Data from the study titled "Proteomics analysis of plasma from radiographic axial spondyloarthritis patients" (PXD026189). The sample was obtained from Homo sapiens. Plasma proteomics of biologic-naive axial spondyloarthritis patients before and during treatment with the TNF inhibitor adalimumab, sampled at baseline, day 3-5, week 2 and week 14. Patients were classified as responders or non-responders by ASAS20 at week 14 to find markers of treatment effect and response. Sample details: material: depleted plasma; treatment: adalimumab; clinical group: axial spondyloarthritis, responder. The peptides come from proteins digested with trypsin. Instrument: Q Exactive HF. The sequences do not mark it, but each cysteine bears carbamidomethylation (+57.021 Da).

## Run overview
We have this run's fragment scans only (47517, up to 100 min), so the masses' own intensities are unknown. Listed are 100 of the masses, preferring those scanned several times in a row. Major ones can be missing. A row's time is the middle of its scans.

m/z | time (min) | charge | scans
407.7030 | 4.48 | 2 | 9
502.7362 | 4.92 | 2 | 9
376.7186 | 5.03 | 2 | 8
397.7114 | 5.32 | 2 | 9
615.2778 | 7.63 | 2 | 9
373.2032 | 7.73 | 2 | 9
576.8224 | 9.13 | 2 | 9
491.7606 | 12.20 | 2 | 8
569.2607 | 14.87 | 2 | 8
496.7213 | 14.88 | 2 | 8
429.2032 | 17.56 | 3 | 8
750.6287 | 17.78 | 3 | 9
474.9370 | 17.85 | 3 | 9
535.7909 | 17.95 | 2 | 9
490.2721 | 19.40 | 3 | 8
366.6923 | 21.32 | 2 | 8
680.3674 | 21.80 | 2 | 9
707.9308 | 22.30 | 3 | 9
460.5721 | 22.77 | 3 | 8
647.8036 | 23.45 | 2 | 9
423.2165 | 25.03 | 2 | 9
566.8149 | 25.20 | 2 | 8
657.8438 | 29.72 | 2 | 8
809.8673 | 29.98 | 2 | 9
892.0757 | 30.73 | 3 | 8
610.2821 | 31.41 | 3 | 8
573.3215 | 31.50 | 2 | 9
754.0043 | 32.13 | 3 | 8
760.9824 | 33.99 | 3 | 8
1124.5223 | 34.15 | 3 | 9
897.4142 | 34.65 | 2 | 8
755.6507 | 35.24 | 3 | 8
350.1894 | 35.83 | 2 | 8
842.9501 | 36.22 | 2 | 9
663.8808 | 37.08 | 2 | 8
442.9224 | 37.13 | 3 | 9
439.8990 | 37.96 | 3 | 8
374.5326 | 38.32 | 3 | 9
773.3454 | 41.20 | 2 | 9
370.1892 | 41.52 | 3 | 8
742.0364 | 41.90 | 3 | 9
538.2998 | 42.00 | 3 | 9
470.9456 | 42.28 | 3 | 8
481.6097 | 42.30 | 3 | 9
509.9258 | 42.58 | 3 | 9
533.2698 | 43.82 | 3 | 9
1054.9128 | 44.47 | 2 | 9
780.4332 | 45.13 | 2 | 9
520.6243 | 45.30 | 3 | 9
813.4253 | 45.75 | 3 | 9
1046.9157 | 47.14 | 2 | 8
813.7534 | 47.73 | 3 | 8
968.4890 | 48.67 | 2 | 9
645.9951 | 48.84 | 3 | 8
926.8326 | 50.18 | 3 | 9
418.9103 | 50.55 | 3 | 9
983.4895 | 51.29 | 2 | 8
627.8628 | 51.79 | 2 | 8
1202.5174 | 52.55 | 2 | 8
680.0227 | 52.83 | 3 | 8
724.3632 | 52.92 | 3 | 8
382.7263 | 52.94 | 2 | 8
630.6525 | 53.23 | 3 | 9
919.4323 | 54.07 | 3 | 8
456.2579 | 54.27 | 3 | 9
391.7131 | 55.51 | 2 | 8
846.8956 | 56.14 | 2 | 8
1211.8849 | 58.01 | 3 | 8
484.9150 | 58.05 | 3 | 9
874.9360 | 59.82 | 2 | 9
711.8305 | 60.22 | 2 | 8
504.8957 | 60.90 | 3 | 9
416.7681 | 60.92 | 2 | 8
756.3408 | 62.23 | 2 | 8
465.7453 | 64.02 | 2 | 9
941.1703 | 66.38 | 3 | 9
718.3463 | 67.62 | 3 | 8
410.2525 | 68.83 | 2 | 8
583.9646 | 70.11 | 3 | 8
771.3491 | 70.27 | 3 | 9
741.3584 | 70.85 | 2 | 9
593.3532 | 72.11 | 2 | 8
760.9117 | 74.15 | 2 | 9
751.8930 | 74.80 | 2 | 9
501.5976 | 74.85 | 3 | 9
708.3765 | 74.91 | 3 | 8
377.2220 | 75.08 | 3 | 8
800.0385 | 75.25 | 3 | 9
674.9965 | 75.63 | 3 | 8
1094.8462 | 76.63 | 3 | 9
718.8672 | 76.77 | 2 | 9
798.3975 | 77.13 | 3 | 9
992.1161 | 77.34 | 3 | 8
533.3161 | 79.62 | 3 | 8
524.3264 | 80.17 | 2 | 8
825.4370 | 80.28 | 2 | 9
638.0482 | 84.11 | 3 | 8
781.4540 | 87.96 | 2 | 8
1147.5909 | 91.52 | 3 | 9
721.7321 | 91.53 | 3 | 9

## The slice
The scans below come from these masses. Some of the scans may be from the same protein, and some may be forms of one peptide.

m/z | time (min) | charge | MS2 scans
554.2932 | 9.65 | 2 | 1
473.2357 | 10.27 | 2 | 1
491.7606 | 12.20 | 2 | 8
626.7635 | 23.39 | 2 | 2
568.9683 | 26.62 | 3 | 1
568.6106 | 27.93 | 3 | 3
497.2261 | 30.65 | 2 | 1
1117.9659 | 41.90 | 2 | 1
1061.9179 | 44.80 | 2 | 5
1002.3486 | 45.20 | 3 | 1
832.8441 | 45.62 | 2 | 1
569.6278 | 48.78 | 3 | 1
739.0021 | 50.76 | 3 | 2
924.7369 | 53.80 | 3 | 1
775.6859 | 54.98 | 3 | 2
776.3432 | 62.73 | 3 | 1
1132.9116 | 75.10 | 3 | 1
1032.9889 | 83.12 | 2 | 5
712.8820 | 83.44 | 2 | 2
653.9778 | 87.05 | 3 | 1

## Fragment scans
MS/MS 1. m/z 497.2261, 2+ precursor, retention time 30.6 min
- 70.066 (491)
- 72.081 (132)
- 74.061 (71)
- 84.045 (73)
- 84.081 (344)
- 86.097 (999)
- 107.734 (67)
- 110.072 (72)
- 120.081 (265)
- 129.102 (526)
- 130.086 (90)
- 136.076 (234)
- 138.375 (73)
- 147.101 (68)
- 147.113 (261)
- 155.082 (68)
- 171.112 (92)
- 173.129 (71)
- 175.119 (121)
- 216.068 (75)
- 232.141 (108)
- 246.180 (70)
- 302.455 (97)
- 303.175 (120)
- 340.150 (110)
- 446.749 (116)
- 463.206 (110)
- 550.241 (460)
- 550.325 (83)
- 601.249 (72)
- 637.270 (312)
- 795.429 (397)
Annotated peaks:
  175.119 y1 +R
  232.141 y2 +G
  303.175 y3 +A
  463.206 y4 +C
  550.241 y5 +S
  637.270 y6 +S
  340.150 b3-NH3
  84.045 imm Q-NH3
  86.097 imm L/I
Proposed sequence: QDLSSCAGR (confidence 0.99)
Protein: Proteoglycan 4 (PRG4, Q92954)

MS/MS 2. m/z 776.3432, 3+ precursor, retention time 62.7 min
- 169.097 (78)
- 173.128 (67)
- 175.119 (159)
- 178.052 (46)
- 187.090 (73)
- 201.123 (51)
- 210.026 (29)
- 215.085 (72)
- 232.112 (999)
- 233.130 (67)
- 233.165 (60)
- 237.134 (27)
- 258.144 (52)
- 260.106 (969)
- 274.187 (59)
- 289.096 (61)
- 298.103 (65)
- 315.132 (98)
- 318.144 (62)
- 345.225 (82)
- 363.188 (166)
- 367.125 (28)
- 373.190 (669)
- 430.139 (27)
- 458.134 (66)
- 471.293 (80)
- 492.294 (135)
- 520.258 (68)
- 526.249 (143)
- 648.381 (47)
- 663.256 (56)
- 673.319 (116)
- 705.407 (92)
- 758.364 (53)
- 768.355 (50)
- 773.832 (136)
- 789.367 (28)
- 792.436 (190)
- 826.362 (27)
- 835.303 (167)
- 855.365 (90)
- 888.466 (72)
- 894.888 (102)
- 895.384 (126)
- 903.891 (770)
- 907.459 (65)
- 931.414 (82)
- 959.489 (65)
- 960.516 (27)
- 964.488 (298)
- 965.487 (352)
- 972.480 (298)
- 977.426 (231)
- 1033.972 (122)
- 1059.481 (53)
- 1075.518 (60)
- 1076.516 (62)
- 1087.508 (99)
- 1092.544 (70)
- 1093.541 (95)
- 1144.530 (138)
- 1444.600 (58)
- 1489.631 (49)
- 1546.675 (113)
Annotated peaks:
  363.188 y3 +SEK
  526.249 y4 +Y
  673.319 y5 +F
  972.480 y8 +GNK
  1087.508 y9 +N(+0.98)
  1144.530 y10 +G
  1489.631 y13 +GCQ
  1546.675 y14 +G
  773.832 y14^2
  855.365 y15^2 +Y
  903.891 y16^2 +P
  977.426 y17^2 +F
  1033.972 y18^2 +L
  260.106 b2 +CV
  373.190 b3 +L
  520.258 b4 +F
  258.144 y2-H2O
  894.888 y16-H2O^2
  895.384 y16-NH3^2
  232.112 a2
  289.096 internal CQ
  318.144 internal PYG
  663.256 internal PYGGCQ
Proposed sequence: CVLFPYGGCQGN(+0.98)GNKFYSEK picked at isotope +1 (confidence 0.90)
Protein: Protein AMBP (AMBP, P02760)

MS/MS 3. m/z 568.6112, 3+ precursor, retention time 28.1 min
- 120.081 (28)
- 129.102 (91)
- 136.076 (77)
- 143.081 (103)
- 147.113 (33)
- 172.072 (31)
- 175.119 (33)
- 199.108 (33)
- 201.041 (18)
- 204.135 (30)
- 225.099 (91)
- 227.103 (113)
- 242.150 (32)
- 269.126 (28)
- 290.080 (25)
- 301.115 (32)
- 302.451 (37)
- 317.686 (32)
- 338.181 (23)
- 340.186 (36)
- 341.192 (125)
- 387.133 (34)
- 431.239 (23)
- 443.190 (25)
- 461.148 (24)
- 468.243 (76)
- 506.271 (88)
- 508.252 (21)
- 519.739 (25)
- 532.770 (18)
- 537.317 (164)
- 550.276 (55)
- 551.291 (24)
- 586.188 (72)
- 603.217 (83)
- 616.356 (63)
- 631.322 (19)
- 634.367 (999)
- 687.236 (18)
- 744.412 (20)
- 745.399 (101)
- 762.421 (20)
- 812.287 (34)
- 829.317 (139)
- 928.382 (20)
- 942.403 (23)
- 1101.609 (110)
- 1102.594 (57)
Annotated peaks:
  147.113 y1 +K
  204.135 y2 +G
  341.192 y3 +H
  537.317 y5 +PV
  634.367 y6 +P
  317.686 y6^2
  762.421 y7 +Q
  1101.609 y10 +PEL
  631.322 y11^2 +C
  143.081 b2 +AA
  443.190 b5 +GNE
  603.217 b6 +C
  829.317 b8 +PE
  942.403 b9 +L
  129.102 y1-H2O
  745.399 y7-NH3
  586.188 b6-NH3
  812.287 b8-NH3
  172.072 internal GN
  199.108 internal PE-CO
  227.103 internal PE
  242.150 internal LQ
  290.080 internal EC
  301.115 internal GNE
  340.186 internal PEL
  387.133 internal ECP
  431.239 internal PPVH
  461.148 internal GNEC
  468.243 internal PELQ
Proposed sequence: AAGNECPELQPPVHGK (confidence 0.99)
Protein: Mannan-binding lectin serine protease 1 (MASP1, P48740)

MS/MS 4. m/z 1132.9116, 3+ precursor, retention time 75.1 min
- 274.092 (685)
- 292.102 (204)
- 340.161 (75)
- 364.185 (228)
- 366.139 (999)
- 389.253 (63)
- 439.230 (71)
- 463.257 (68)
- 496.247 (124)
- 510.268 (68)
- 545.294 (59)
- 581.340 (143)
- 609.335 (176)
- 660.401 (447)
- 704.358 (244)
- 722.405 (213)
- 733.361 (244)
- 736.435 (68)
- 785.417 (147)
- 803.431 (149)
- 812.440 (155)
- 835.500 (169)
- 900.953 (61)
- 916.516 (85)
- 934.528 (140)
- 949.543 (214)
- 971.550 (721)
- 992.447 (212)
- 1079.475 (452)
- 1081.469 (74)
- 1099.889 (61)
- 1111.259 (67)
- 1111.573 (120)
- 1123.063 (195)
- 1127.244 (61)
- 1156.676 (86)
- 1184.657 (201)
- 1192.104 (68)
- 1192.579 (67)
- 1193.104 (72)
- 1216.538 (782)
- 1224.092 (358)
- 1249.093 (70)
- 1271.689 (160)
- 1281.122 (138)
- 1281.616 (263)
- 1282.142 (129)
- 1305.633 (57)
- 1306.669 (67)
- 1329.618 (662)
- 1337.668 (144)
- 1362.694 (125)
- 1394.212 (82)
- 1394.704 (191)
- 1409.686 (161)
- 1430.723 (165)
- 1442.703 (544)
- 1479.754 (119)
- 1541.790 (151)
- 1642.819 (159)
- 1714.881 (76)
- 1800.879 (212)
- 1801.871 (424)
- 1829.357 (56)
Annotated peaks:
  389.253 y3 +TLR
  660.401 y6 +GLT
  971.550 y9 +PVD
  1156.676 y11 +GK
  1430.723 y13 +CN
  1224.092 y22^2
  1281.122 y23^2 +N
  1337.668 y24^2 +I
  1394.212 y25^2 +I
  439.230 b4
  496.247 b5 +G
  609.335 b6 +I
  835.500 b8 +II
  949.543 b9 +N
  1192.104 y22-CH4SO^2
  581.340 a6
  340.161 internal PNQ
  510.268 internal PNQGI
  1281.616 y23^2 iso1
  1394.704 y25^2 iso1
Proposed sequence: VPNQGIIINPM(+15.99)LSDETNICNGKPVDGLTTLR picked at isotope +1 (confidence 0.75) / VPNQGIIINPM(+15.99)LSDETNICN(+0.98)GKPVDGLTTLR (confidence 0.10)
Protein: Proteoglycan 4 (PRG4, Q92954)

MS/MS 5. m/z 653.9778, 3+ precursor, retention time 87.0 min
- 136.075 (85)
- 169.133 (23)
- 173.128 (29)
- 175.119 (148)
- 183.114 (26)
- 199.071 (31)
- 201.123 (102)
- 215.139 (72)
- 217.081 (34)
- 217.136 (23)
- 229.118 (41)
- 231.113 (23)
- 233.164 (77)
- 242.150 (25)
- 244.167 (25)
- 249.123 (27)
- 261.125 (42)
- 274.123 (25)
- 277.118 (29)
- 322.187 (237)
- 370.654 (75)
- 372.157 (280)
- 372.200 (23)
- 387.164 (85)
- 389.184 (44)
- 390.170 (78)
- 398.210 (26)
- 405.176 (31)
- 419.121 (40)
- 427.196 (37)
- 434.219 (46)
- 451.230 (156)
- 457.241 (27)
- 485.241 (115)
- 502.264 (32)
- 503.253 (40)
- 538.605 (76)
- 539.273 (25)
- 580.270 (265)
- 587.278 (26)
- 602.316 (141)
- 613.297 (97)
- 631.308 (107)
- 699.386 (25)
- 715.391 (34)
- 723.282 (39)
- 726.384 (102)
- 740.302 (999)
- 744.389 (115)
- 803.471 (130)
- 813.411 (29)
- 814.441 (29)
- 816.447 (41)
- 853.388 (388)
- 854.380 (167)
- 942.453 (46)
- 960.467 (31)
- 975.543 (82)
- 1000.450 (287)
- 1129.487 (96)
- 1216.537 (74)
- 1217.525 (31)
Annotated peaks:
  175.119 y1 +R
  322.187 y2 +F
  451.230 y3 +E
  580.270 y4 +E
  740.302 y5 +C
  370.654 y5^2
  853.388 y6 +L
  427.196 y6^2
  1000.450 y7 +F
  1129.487 y8 +E
  1216.537 y9 +S
  390.170 b3 +ELM(+15.99)
  503.253 b4 +L
  631.308 b5 +Q
  744.389 b6 +L
  960.467 b8 +SE
  723.282 y5-NH3
  372.157 b3-H2O
  485.241 b4-H2O
  613.297 b5-H2O
  726.384 b6-H2O
  813.411 b7-H2O
  942.453 b8-H2O
  215.139 a2
  173.128 internal LS-CO
  183.114 internal LS-H2O
  199.071 internal SE-H2O
  201.123 internal LS
  217.081 internal SE
  242.150 internal LQ
  249.123 internal EF-CO
  261.125 internal LM(+15.99)
  274.123 internal LC
  277.118 internal EF
  389.184 internal M(+15.99)LQ
  419.121 internal CEE
  502.264 internal LM(+15.99)LQ
Proposed sequence: ELM(+15.99)LQLSEFLCEEFR (confidence 0.99)
Protein: Carboxypeptidase N catalytic chain (CPN1, P15169)

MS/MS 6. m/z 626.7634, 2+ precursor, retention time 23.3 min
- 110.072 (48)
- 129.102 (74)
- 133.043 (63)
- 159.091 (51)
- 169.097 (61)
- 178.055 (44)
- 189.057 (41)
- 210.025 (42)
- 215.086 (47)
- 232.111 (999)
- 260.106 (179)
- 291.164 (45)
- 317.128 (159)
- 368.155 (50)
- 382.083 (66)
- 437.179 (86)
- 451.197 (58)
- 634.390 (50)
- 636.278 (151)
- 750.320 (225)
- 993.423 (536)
Annotated peaks:
  291.164 y3 +SGK
  451.197 y4 +C
  636.278 y6 +GQ
  750.320 y7 +N
  993.423 y9 +GW
  260.106 b2 +CV
  317.128 b3 +G
  129.102 y1-H2O
  133.043 a1
  232.111 a2
  159.091 imm W
Proposed sequence: CVGWNGQCSGK (confidence 0.99)
Protein: Properdin (CFP, P27918)

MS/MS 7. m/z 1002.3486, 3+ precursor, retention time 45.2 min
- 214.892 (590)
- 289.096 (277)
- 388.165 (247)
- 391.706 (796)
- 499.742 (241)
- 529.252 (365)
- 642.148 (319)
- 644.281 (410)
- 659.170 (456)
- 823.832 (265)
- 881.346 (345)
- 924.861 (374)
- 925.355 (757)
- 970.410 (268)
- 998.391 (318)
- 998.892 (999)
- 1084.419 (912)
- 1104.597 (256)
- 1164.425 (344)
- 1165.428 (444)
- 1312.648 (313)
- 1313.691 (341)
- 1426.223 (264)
Annotated peaks:
  529.252 y4
  391.706 y6^2 +PR
  499.742 y8^2 +SE
  644.281 y10^2 +CE
  823.832 y13^2 +EDD
  881.346 y14^2 +D
  924.861 y15^2 +S
  998.391 y16^2 +F
  1084.419 y18^2 +GD
  1164.425 y19^2 +C
  659.170 b6-H2O
  925.355 y15^2 iso1
  998.892 y16^2 iso1
Proposed sequence: CN(+0.98)GDNDCGDFSDEDDCESEPRPPCR picked at isotope +1 (confidence 0.65) / CN(+0.98)GDN(+0.98)DCGDFSDEDDCESEPRPPCR (confidence 0.10) / CNGDN(+0.98)DCGDFSDEDDCESEPRPPCR picked at isotope +1 (confidence 0.10)
Deamidation and a 13C precursor both add about 1 Da.
Protein: Complement component C9 (C9, P02748)

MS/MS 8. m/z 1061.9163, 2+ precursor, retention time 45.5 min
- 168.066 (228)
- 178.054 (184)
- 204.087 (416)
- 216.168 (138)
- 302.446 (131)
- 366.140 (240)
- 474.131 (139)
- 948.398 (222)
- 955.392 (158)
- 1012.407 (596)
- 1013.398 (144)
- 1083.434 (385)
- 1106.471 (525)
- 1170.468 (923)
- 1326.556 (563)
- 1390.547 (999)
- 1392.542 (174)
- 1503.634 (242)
Annotated peaks:
  1012.407 y9
  1083.434 y10 +A
  1170.468 y11 +S
  1390.547 y13 +GY
  1503.634 y14 +L
  948.398 y9-CH4SO
  1106.471 y11-CH4SO
  1326.556 y13-CH4SO
  474.131 b4-H2O
Proposed sequence: EDSCQLGYSAGPCM(+15.99)GMTSR (confidence 0.45) / EDSCQLGYSAGPCMGM(+15.99)TSR (confidence 0.40)
The fragments leave the site open.
Protein: Protein AMBP (AMBP, P02760)

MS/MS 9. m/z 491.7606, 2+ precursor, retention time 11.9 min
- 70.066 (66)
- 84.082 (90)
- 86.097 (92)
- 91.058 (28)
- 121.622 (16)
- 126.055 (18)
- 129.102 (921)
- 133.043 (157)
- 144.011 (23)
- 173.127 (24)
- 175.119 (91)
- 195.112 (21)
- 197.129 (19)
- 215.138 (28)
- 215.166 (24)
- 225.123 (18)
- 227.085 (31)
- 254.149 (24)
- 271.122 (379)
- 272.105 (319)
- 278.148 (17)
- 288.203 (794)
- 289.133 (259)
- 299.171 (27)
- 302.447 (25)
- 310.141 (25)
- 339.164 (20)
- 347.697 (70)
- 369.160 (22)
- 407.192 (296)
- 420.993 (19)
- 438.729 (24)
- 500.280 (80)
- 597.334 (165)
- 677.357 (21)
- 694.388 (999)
Annotated peaks:
  175.119 y1 +R
  288.203 y2 +I
  500.280 y4 +PD
  597.334 y5 +P
  299.171 y5^2
  694.388 y6 +P
  347.697 y6^2
  289.133 b2 +CK
  677.357 y6-NH3
  271.122 b2-H2O
  272.105 b2-NH3
  369.160 b3-NH3
  133.043 a1
  195.112 internal PP
  310.141 internal PPD
  407.192 internal PPPD
  70.066 imm P
  84.082 imm K-NH3
  86.097 imm L/I
Proposed sequence: CKPPPDIR (confidence 0.99)
Protein: C4b-binding protein alpha chain (C4BPA, P04003)

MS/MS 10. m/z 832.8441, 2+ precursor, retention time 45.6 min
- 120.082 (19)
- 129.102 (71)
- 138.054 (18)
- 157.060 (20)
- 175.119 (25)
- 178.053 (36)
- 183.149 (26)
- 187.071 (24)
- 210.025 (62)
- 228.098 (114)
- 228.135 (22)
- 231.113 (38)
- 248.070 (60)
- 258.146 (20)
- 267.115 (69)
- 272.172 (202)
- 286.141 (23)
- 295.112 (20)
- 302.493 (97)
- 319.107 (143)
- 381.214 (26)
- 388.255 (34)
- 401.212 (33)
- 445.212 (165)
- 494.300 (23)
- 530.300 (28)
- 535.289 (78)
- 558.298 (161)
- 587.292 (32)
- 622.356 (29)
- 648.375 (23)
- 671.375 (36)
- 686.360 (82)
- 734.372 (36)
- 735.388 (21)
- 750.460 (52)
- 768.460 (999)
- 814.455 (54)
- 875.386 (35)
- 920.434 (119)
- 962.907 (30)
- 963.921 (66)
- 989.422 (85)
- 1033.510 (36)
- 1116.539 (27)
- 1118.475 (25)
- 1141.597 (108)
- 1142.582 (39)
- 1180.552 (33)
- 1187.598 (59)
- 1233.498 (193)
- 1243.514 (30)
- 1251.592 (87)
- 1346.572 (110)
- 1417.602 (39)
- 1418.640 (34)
Annotated peaks:
  175.119 y1 +R
  272.172 y2 +P
  401.212 y3 +E
  587.292 y4 +W
  875.386 y6 +CQ
  989.422 y7 +N
  1118.475 y8 +Q(+0.98)
  1233.498 y9 +D
  1346.572 y10 +L
  1417.602 y11 +A
  248.070 b2 +SC
  319.107 b3 +A
Proposed sequence: SCALDQ(+0.98)NCQWEPR (confidence 0.98)
Protein: Attractin (ATRN, O75882)

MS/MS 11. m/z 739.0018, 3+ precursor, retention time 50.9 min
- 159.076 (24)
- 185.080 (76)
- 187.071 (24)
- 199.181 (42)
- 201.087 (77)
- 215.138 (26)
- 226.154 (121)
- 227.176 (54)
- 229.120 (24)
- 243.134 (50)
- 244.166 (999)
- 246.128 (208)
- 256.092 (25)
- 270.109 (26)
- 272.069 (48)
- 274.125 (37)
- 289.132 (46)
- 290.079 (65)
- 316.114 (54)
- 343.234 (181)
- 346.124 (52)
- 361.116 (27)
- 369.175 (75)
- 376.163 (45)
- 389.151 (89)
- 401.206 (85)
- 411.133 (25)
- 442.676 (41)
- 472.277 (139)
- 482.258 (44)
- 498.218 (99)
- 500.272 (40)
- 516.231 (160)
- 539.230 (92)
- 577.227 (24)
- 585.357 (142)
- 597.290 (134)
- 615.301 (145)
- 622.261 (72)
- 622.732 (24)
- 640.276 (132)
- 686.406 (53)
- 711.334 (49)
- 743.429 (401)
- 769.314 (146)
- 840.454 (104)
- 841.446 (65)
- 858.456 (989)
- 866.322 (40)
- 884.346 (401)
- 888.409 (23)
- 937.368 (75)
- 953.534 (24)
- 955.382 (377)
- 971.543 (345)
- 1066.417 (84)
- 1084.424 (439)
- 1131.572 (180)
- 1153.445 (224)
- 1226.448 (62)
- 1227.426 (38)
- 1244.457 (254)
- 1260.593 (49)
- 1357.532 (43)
Annotated peaks:
  244.166 y2 +PK
  343.234 y3 +V
  472.277 y4 +E
  585.357 y5 +I
  686.406 y6 +T
  743.429 y7 +G
  858.456 y8 +D
  971.543 y9 +I
  1131.572 y10 +C
  289.132 b2 +KC
  376.163 b3 +S
  539.230 b4 +Y
  640.276 b5 +T
  769.314 b6 +E
  884.346 b7 +D
  442.676 b7^2
  955.382 b8 +A
  1084.424 b9 +Q(+0.98)
  1244.457 b10 +C
  622.732 b10^2
  1357.532 b11 +I
  226.154 y2-H2O
  953.534 y9-H2O
  622.261 b5-H2O
  937.368 b8-H2O
  1066.417 b9-H2O
  1226.448 b10-H2O
  1227.426 b10-NH3
  159.076 internal GT
  187.071 internal DA
  201.087 internal AQ(+0.98)
  215.138 internal TI
  229.120 internal ID
  243.134 internal IE
  290.079 internal Q(+0.98)C
  316.114 internal EDA
  346.124 internal TED
  361.116 internal AQ(+0.98)C
  389.151 internal CID
  401.206 internal GTIE
  411.133 internal CSY
Proposed sequence: KCSYTEDAQ(+0.98)CIDGTIEVPK (confidence 0.99)
Protein: Beta-2-glycoprotein 1 (APOH, P02749)

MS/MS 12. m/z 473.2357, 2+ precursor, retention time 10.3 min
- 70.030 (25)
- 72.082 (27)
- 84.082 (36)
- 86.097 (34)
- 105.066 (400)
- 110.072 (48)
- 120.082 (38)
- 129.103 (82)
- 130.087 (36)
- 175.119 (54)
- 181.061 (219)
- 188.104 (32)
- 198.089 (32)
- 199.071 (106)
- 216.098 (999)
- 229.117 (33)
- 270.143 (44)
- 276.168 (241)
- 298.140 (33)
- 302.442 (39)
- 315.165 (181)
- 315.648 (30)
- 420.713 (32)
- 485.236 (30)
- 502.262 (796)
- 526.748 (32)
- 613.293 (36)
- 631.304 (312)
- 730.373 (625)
Annotated peaks:
  175.119 y1 +R
  276.168 y2 +T
  502.262 y4 +PE
  631.304 y5 +E
  730.373 y6 +V
  216.098 b2 +SQ
  315.165 b3 +V
  485.236 y4-NH3
  613.293 y5-H2O
  420.713 y7-H2O^2
  198.089 b2-H2O
  199.071 b2-NH3
  298.140 b3-NH3
  188.104 a2
  229.117 internal VE
  72.082 imm V
Proposed sequence: SQVEPETR (confidence 0.99)
Protein: Carboxypeptidase N catalytic chain (CPN1, P15169)

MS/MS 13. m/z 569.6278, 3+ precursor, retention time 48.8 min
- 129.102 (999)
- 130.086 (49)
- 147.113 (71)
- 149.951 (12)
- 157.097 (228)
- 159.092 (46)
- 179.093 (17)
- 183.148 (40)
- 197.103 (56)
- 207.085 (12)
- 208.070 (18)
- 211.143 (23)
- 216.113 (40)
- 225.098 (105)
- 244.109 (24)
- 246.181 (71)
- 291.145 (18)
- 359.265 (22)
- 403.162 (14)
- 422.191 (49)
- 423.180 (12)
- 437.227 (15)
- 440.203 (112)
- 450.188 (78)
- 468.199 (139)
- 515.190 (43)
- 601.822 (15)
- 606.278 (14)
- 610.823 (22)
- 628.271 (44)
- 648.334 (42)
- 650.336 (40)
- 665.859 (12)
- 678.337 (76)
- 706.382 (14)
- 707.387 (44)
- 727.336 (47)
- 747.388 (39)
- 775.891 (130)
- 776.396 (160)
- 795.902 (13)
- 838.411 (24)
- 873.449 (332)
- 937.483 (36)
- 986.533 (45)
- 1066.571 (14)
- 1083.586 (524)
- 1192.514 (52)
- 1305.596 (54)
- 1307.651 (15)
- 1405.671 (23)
Annotated peaks:
  147.113 y1 +K
  246.181 y2 +V
  359.265 y3 +I
  648.334 y5 +CE
  776.396 y6 +Q
  873.449 y7 +P
  437.227 y7^2
  986.533 y8 +L
  1083.586 y9 +P
  610.823 y10^2 +H
  747.388 y12^2 +WS
  775.891 y13^2 +G
  157.097 b2 +GV
  130.086 y1-NH3
  601.822 y10-H2O^2
  606.278 b6-H2O
  129.102 a2
  183.148 internal PL-CO
  197.103 internal SH-CO
  211.143 internal PL
  216.113 internal GW-CO
  225.098 internal SH
  244.109 internal GW
  403.162 internal CEI
  468.199 internal GWSH
  515.190 internal PQCE
  628.271 internal PQCEI
  159.092 imm W
Proposed sequence: GVGWSHPLPQCEIVK (confidence 0.99)
Protein: C4b-binding protein alpha chain (C4BPA, P04003)

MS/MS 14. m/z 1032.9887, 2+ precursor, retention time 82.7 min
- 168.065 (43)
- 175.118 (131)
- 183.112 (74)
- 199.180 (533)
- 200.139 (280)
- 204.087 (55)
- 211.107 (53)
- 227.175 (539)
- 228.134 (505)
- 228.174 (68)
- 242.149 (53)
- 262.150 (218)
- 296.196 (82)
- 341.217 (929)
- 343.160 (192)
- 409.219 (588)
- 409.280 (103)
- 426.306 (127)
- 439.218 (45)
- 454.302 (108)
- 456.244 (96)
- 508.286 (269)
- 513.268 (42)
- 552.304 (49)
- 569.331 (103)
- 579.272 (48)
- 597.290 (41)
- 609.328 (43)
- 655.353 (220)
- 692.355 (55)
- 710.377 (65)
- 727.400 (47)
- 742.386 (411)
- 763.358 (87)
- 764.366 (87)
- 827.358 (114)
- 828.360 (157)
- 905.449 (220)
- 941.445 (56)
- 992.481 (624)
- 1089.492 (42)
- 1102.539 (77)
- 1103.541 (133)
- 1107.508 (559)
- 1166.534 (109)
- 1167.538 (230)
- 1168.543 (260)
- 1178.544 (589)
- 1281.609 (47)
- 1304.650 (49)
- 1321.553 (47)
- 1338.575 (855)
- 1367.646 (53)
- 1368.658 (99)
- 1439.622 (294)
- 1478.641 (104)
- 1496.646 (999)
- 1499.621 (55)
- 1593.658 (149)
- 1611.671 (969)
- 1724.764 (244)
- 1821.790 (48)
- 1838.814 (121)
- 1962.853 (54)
Annotated peaks:
  175.118 y1 +R
  262.150 y2 +S
  409.219 y3 +F
  508.286 y4 +V
  655.353 y5 +F
  742.386 y6 +S
  905.449 y7 +Y
  992.481 y8 +S
  1107.508 y9 +D
  1178.544 y10 +A
  1338.575 y11 +C
  1439.622 y12 +T
  1496.646 y13 +G
  1611.671 y14 +D
  1724.764 y15 +L
  227.175 b2 +LL
  341.217 b3 +N
  454.302 b4 +L
  569.331 b5 +D
  727.400 b7 +GT
  1089.492 y9-H2O
  1321.553 y11-NH3
  1478.641 y13-H2O
  1593.658 y14-H2O
  552.304 b5-NH3
  609.328 b6-NH3
  710.377 b7-NH3
  941.445 b9-NH3
  199.180 a2
  426.306 a4
  200.139 internal LN-CO
  228.134 internal LN
  343.160 internal NLD
  456.244 internal LNLD
Proposed sequence: LLNLDGTCADSYSFVFSR (confidence 0.99)
Protein: Retinol-binding protein 4 (RBP4, P02753)

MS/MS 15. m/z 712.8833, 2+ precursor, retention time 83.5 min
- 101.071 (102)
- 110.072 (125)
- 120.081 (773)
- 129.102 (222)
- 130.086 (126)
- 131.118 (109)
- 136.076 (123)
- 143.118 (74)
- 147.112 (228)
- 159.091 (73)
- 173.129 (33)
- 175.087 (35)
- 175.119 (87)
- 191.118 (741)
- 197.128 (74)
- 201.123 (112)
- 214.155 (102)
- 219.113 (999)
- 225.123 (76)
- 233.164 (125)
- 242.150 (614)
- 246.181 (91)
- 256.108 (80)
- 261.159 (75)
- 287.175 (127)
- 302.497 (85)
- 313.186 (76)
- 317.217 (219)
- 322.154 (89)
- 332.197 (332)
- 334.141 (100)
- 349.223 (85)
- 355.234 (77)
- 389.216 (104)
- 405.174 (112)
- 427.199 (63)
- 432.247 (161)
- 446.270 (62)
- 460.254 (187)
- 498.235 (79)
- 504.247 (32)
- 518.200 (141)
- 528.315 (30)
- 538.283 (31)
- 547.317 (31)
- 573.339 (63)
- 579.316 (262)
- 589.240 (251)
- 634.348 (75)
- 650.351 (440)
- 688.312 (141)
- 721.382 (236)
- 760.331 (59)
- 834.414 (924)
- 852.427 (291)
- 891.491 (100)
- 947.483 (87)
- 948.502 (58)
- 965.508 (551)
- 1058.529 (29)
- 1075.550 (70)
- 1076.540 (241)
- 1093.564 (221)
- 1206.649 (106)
Annotated peaks:
  147.112 y1 +K
  246.181 y2 +V
  317.217 y3 +A
  432.247 y4 +D
  579.316 y5 +F
  650.351 y6 +A
  852.427 y7 +W(+15.99)
  965.508 y8 +L
  1093.564 y9 +Q
  1206.649 y10 +I
  219.113 b2 +AF
  332.197 b3 +I
  460.254 b4 +Q
  573.339 b5 +L
  129.102 y1-H2O
  130.086 y1-NH3
  834.414 y7-H2O
  1075.550 y9-H2O
  1076.540 y9-NH3
  538.283 y9-H2O^2
  191.118 a2
  214.155 internal IQ-CO
  233.164 internal FI-CO
  242.150 internal IQ
  261.159 internal FI
  334.141 internal AFD
  355.234 internal IQL
  389.216 internal FIQ
  405.174 internal AFDA
  101.071 imm Q
  120.081 imm F
  159.091 imm W
Proposed sequence: AFIQLW(+15.99)AFDAVK (confidence 0.90)
Protein: Protein AMBP (AMBP, P02760)

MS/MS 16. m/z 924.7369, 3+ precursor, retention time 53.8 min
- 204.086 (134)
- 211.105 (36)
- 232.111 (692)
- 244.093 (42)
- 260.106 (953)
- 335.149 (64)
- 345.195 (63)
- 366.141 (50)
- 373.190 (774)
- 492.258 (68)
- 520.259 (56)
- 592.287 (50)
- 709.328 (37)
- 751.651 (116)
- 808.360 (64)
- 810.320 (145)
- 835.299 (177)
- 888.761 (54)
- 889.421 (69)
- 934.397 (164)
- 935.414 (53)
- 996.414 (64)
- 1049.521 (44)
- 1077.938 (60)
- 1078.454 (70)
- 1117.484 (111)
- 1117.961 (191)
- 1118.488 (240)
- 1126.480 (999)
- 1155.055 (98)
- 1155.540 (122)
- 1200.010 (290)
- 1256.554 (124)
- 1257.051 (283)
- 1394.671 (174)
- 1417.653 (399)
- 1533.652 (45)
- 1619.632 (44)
Annotated peaks:
  335.149 y2 +CR
  592.287 y4 +KE
  808.360 y6 +SE
  1118.488 y8 +FY
  1417.653 y11 +GNK
  709.328 y11^2
  996.414 y17^2
  1126.480 y19^2 +PY
  1200.010 y20^2 +F
  1256.554 y21^2 +L
  260.106 b2 +CV
  373.190 b3 +L
  520.259 b4 +F
  1117.961 y19-NH3^2
  232.111 a2
  345.195 a3
  1257.051 y21^2 iso1
Proposed sequence: CVLFPYGGCQGN(+0.98)GNKFYSEKECR picked at isotope +1 (confidence 0.90)
Protein: Protein AMBP (AMBP, P02760)

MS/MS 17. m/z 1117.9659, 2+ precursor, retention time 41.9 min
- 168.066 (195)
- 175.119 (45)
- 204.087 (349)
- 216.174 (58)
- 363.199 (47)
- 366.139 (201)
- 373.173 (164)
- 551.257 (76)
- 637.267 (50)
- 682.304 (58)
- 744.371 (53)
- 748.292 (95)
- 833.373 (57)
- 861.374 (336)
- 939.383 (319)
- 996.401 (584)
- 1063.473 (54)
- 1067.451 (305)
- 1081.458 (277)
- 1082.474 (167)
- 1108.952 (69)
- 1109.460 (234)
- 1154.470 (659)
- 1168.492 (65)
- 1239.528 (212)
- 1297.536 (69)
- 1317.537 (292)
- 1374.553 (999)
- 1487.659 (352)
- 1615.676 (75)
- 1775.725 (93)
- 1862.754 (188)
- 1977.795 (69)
Annotated peaks:
  175.119 y1 +R
  363.199 y3 +TS
  551.257 y5 +GM
  682.304 y6 +M
  939.383 y8 +PC
  996.401 y9 +G
  1067.451 y10 +A
  1154.470 y11 +S
  1317.537 y12 +Y
  1374.553 y13 +G
  1487.659 y14 +L
  1615.676 y15 +Q
  1775.725 y16 +C
  1862.754 y17 +S
  1977.795 y18 +D
  373.173 b3 +KED
  748.292 b6 +SCQ
  861.374 b7 +L
  1081.458 b9 +GY
  1168.492 b10 +S
  1239.528 b11 +A
  1108.952 precursor-H2O^2
  1109.460 precursor-NH3^2
Proposed sequence: KEDSCQLGYSAGPCMGMTSR (confidence 0.99)
Protein: Protein AMBP (AMBP, P02760)

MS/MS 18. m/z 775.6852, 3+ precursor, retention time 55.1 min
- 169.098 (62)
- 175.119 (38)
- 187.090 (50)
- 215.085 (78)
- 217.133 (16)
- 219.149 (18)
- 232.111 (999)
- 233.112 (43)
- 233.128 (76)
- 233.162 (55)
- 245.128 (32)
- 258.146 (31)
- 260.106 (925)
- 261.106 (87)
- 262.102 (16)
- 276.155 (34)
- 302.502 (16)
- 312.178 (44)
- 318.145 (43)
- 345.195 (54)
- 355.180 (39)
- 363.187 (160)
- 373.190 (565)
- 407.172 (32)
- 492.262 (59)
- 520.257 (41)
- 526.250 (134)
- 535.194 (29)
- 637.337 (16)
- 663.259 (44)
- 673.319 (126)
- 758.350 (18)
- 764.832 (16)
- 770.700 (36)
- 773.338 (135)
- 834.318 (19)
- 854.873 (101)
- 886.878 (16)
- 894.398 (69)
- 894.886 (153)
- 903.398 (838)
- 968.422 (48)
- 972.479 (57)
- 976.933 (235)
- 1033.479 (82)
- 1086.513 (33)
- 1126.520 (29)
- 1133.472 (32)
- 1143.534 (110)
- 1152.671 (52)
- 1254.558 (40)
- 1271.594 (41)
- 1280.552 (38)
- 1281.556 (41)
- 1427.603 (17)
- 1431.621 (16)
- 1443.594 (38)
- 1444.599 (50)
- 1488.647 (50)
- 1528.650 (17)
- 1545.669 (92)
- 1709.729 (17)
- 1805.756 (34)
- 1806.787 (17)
Annotated peaks:
  276.155 y2 +EK
  363.187 y3 +S
  526.250 y4 +Y
  673.319 y5 +F
  972.479 y8 +GNK
  1086.513 y9 +N
  1143.534 y10 +G
  1271.594 y11 +Q
  1431.621 y12 +C
  1488.647 y13 +G
  1545.669 y14 +G
  773.338 y14^2
  854.873 y15^2 +Y
  903.398 y16^2 +P
  976.933 y17^2 +F
  1033.479 y18^2 +L
  260.106 b2 +CV
  373.190 b3 +L
  520.257 b4 +F
  258.146 y2-H2O
  1126.520 y10-NH3
  1254.558 y11-NH3
  1528.650 y14-NH3
  764.832 y14-NH3^2
  894.398 y16-H2O^2
  894.886 y16-NH3^2
  968.422 y17-NH3^2
  355.180 b3-H2O
  232.111 a2
  345.195 a3
  492.262 a4
  217.133 internal FP-CO
  245.128 internal FP
  318.145 internal PYG
  535.194 internal PYGGC
  663.259 internal PYGGCQ
Proposed sequence: CVLFPYGGCQGNGNKFYSEK (confidence 0.99)
Protein: Protein AMBP (AMBP, P02760)

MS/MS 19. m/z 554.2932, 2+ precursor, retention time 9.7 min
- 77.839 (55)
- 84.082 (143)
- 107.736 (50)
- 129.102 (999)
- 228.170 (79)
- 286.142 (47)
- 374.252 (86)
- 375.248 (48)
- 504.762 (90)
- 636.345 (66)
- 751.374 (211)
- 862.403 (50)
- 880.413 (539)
Annotated peaks:
  374.252 y3 +KAR
  636.345 y5 +FD
  751.374 y6 +N(+0.98)
  880.413 y7 +E
  504.762 y8^2 +K
  228.170 b2 +VK
  862.403 y7-H2O
  84.082 imm K-NH3
Proposed sequence: VKEN(+0.98)FDKAR (confidence 0.99)
Protein: Retinol-binding protein 4 (RBP4, P02753)

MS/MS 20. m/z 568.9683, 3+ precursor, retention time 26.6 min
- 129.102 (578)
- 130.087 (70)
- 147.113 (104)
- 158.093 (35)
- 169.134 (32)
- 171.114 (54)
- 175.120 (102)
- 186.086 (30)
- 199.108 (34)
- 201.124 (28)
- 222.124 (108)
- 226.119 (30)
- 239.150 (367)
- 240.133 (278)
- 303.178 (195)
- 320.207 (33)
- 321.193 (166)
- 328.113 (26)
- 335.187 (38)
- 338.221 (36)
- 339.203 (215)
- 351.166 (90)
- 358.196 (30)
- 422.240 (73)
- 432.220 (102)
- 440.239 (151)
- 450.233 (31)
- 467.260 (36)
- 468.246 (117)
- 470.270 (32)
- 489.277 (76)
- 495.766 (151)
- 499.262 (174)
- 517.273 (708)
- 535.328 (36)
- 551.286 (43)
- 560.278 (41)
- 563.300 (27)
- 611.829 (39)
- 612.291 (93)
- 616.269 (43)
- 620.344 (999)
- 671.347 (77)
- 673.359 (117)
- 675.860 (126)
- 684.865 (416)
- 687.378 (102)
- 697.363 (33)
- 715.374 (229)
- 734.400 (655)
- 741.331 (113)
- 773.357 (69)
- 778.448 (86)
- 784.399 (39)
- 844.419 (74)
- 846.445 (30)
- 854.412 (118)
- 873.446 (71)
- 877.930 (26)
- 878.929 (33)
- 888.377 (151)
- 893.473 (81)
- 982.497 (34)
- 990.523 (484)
Annotated peaks:
  147.113 y1 +K
  422.240 y3 +FQ
  535.328 y4 +L
  778.448 y6 +DK
  893.473 y7 +D
  990.523 y8 +P
  495.766 y8^2
  517.273 b5
  715.374 b7 +PT
  129.102 y1-H2O
  130.087 y1-NH3
  499.262 b5-H2O
  697.363 b7-H2O
  489.277 a5
  687.378 a7
  563.300 precursor-NH3^3
  328.113 internal PDD
Proposed sequence: RTASTPTPDDKLFQK (confidence 0.99)
Protein: Carboxypeptidase N catalytic chain (CPN1, P15169)

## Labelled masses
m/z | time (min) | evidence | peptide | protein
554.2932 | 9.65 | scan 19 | VKEN(+0.98)FDKAR | RBP4
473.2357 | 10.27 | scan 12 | SQVEPETR | CPN1
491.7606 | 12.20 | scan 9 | CKPPPDIR | C4BPA
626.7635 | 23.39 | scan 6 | CVGWNGQCSGK | CFP
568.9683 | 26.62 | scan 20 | RTASTPTPDDKLFQK | CPN1
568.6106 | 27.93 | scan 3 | AAGNECPELQPPVHGK | MASP1
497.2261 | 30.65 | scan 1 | QDLSSCAGR | PRG4
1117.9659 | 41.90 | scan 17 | KEDSCQLGYSAGPCMGMTSR | AMBP
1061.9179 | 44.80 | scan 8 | EDSCQLGYSAGPCM(+15.99)GMTSR (site uncertain) | AMBP
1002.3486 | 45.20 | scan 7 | CN(+0.98)GDNDCGDFSDEDDCESEPRPPCR picked at isotope +1 (uncertain) | C9
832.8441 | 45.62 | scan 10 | SCALDQ(+0.98)NCQWEPR | ATRN
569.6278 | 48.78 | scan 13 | GVGWSHPLPQCEIVK | C4BPA
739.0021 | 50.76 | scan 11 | KCSYTEDAQ(+0.98)CIDGTIEVPK | APOH
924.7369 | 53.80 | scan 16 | CVLFPYGGCQGN(+0.98)GNKFYSEKECR picked at isotope +1 | AMBP
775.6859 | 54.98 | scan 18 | CVLFPYGGCQGNGNKFYSEK | AMBP
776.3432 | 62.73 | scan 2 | CVLFPYGGCQGN(+0.98)GNKFYSEK picked at isotope +1 | AMBP
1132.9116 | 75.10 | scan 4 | VPNQGIIINPM(+15.99)LSDETNICNGKPVDGLTTLR picked at isotope +1 (modification uncertain) | PRG4
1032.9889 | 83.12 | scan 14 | LLNLDGTCADSYSFVFSR | RBP4
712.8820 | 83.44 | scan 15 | AFIQLW(+15.99)AFDAVK | AMBP
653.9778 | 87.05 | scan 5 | ELM(+15.99)LQLSEFLCEEFR | CPN1

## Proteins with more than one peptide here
- Scans 1 and 4: 2 peptides of Proteoglycan 4 (PRG4, Q92954). These scans cover residues 25-33 and 1128-1158 of its 1404 residues.
- Scans 2, 8, 15, 16, 17 and 18: 5 peptides of Protein AMBP (AMBP, P02760). These scans cover residues 227-246, 298-309 and 312-334 of its 352 residues.
- Scans 5, 12 and 20: 3 peptides of Carboxypeptidase N catalytic chain (CPN1, P15169). These scans cover residues 94-108, 191-198 and 239-253 of its 458 residues.
- Scans 9 and 13: 2 peptides of C4b-binding protein alpha chain (C4BPA, P04003). These scans cover residues 160-182 of its 597 residues.
- Scans 14 and 19: 2 peptides of Retinol-binding protein 4 (RBP4, P02753). These scans cover residues 29-37 and 140-157 of its 201 residues.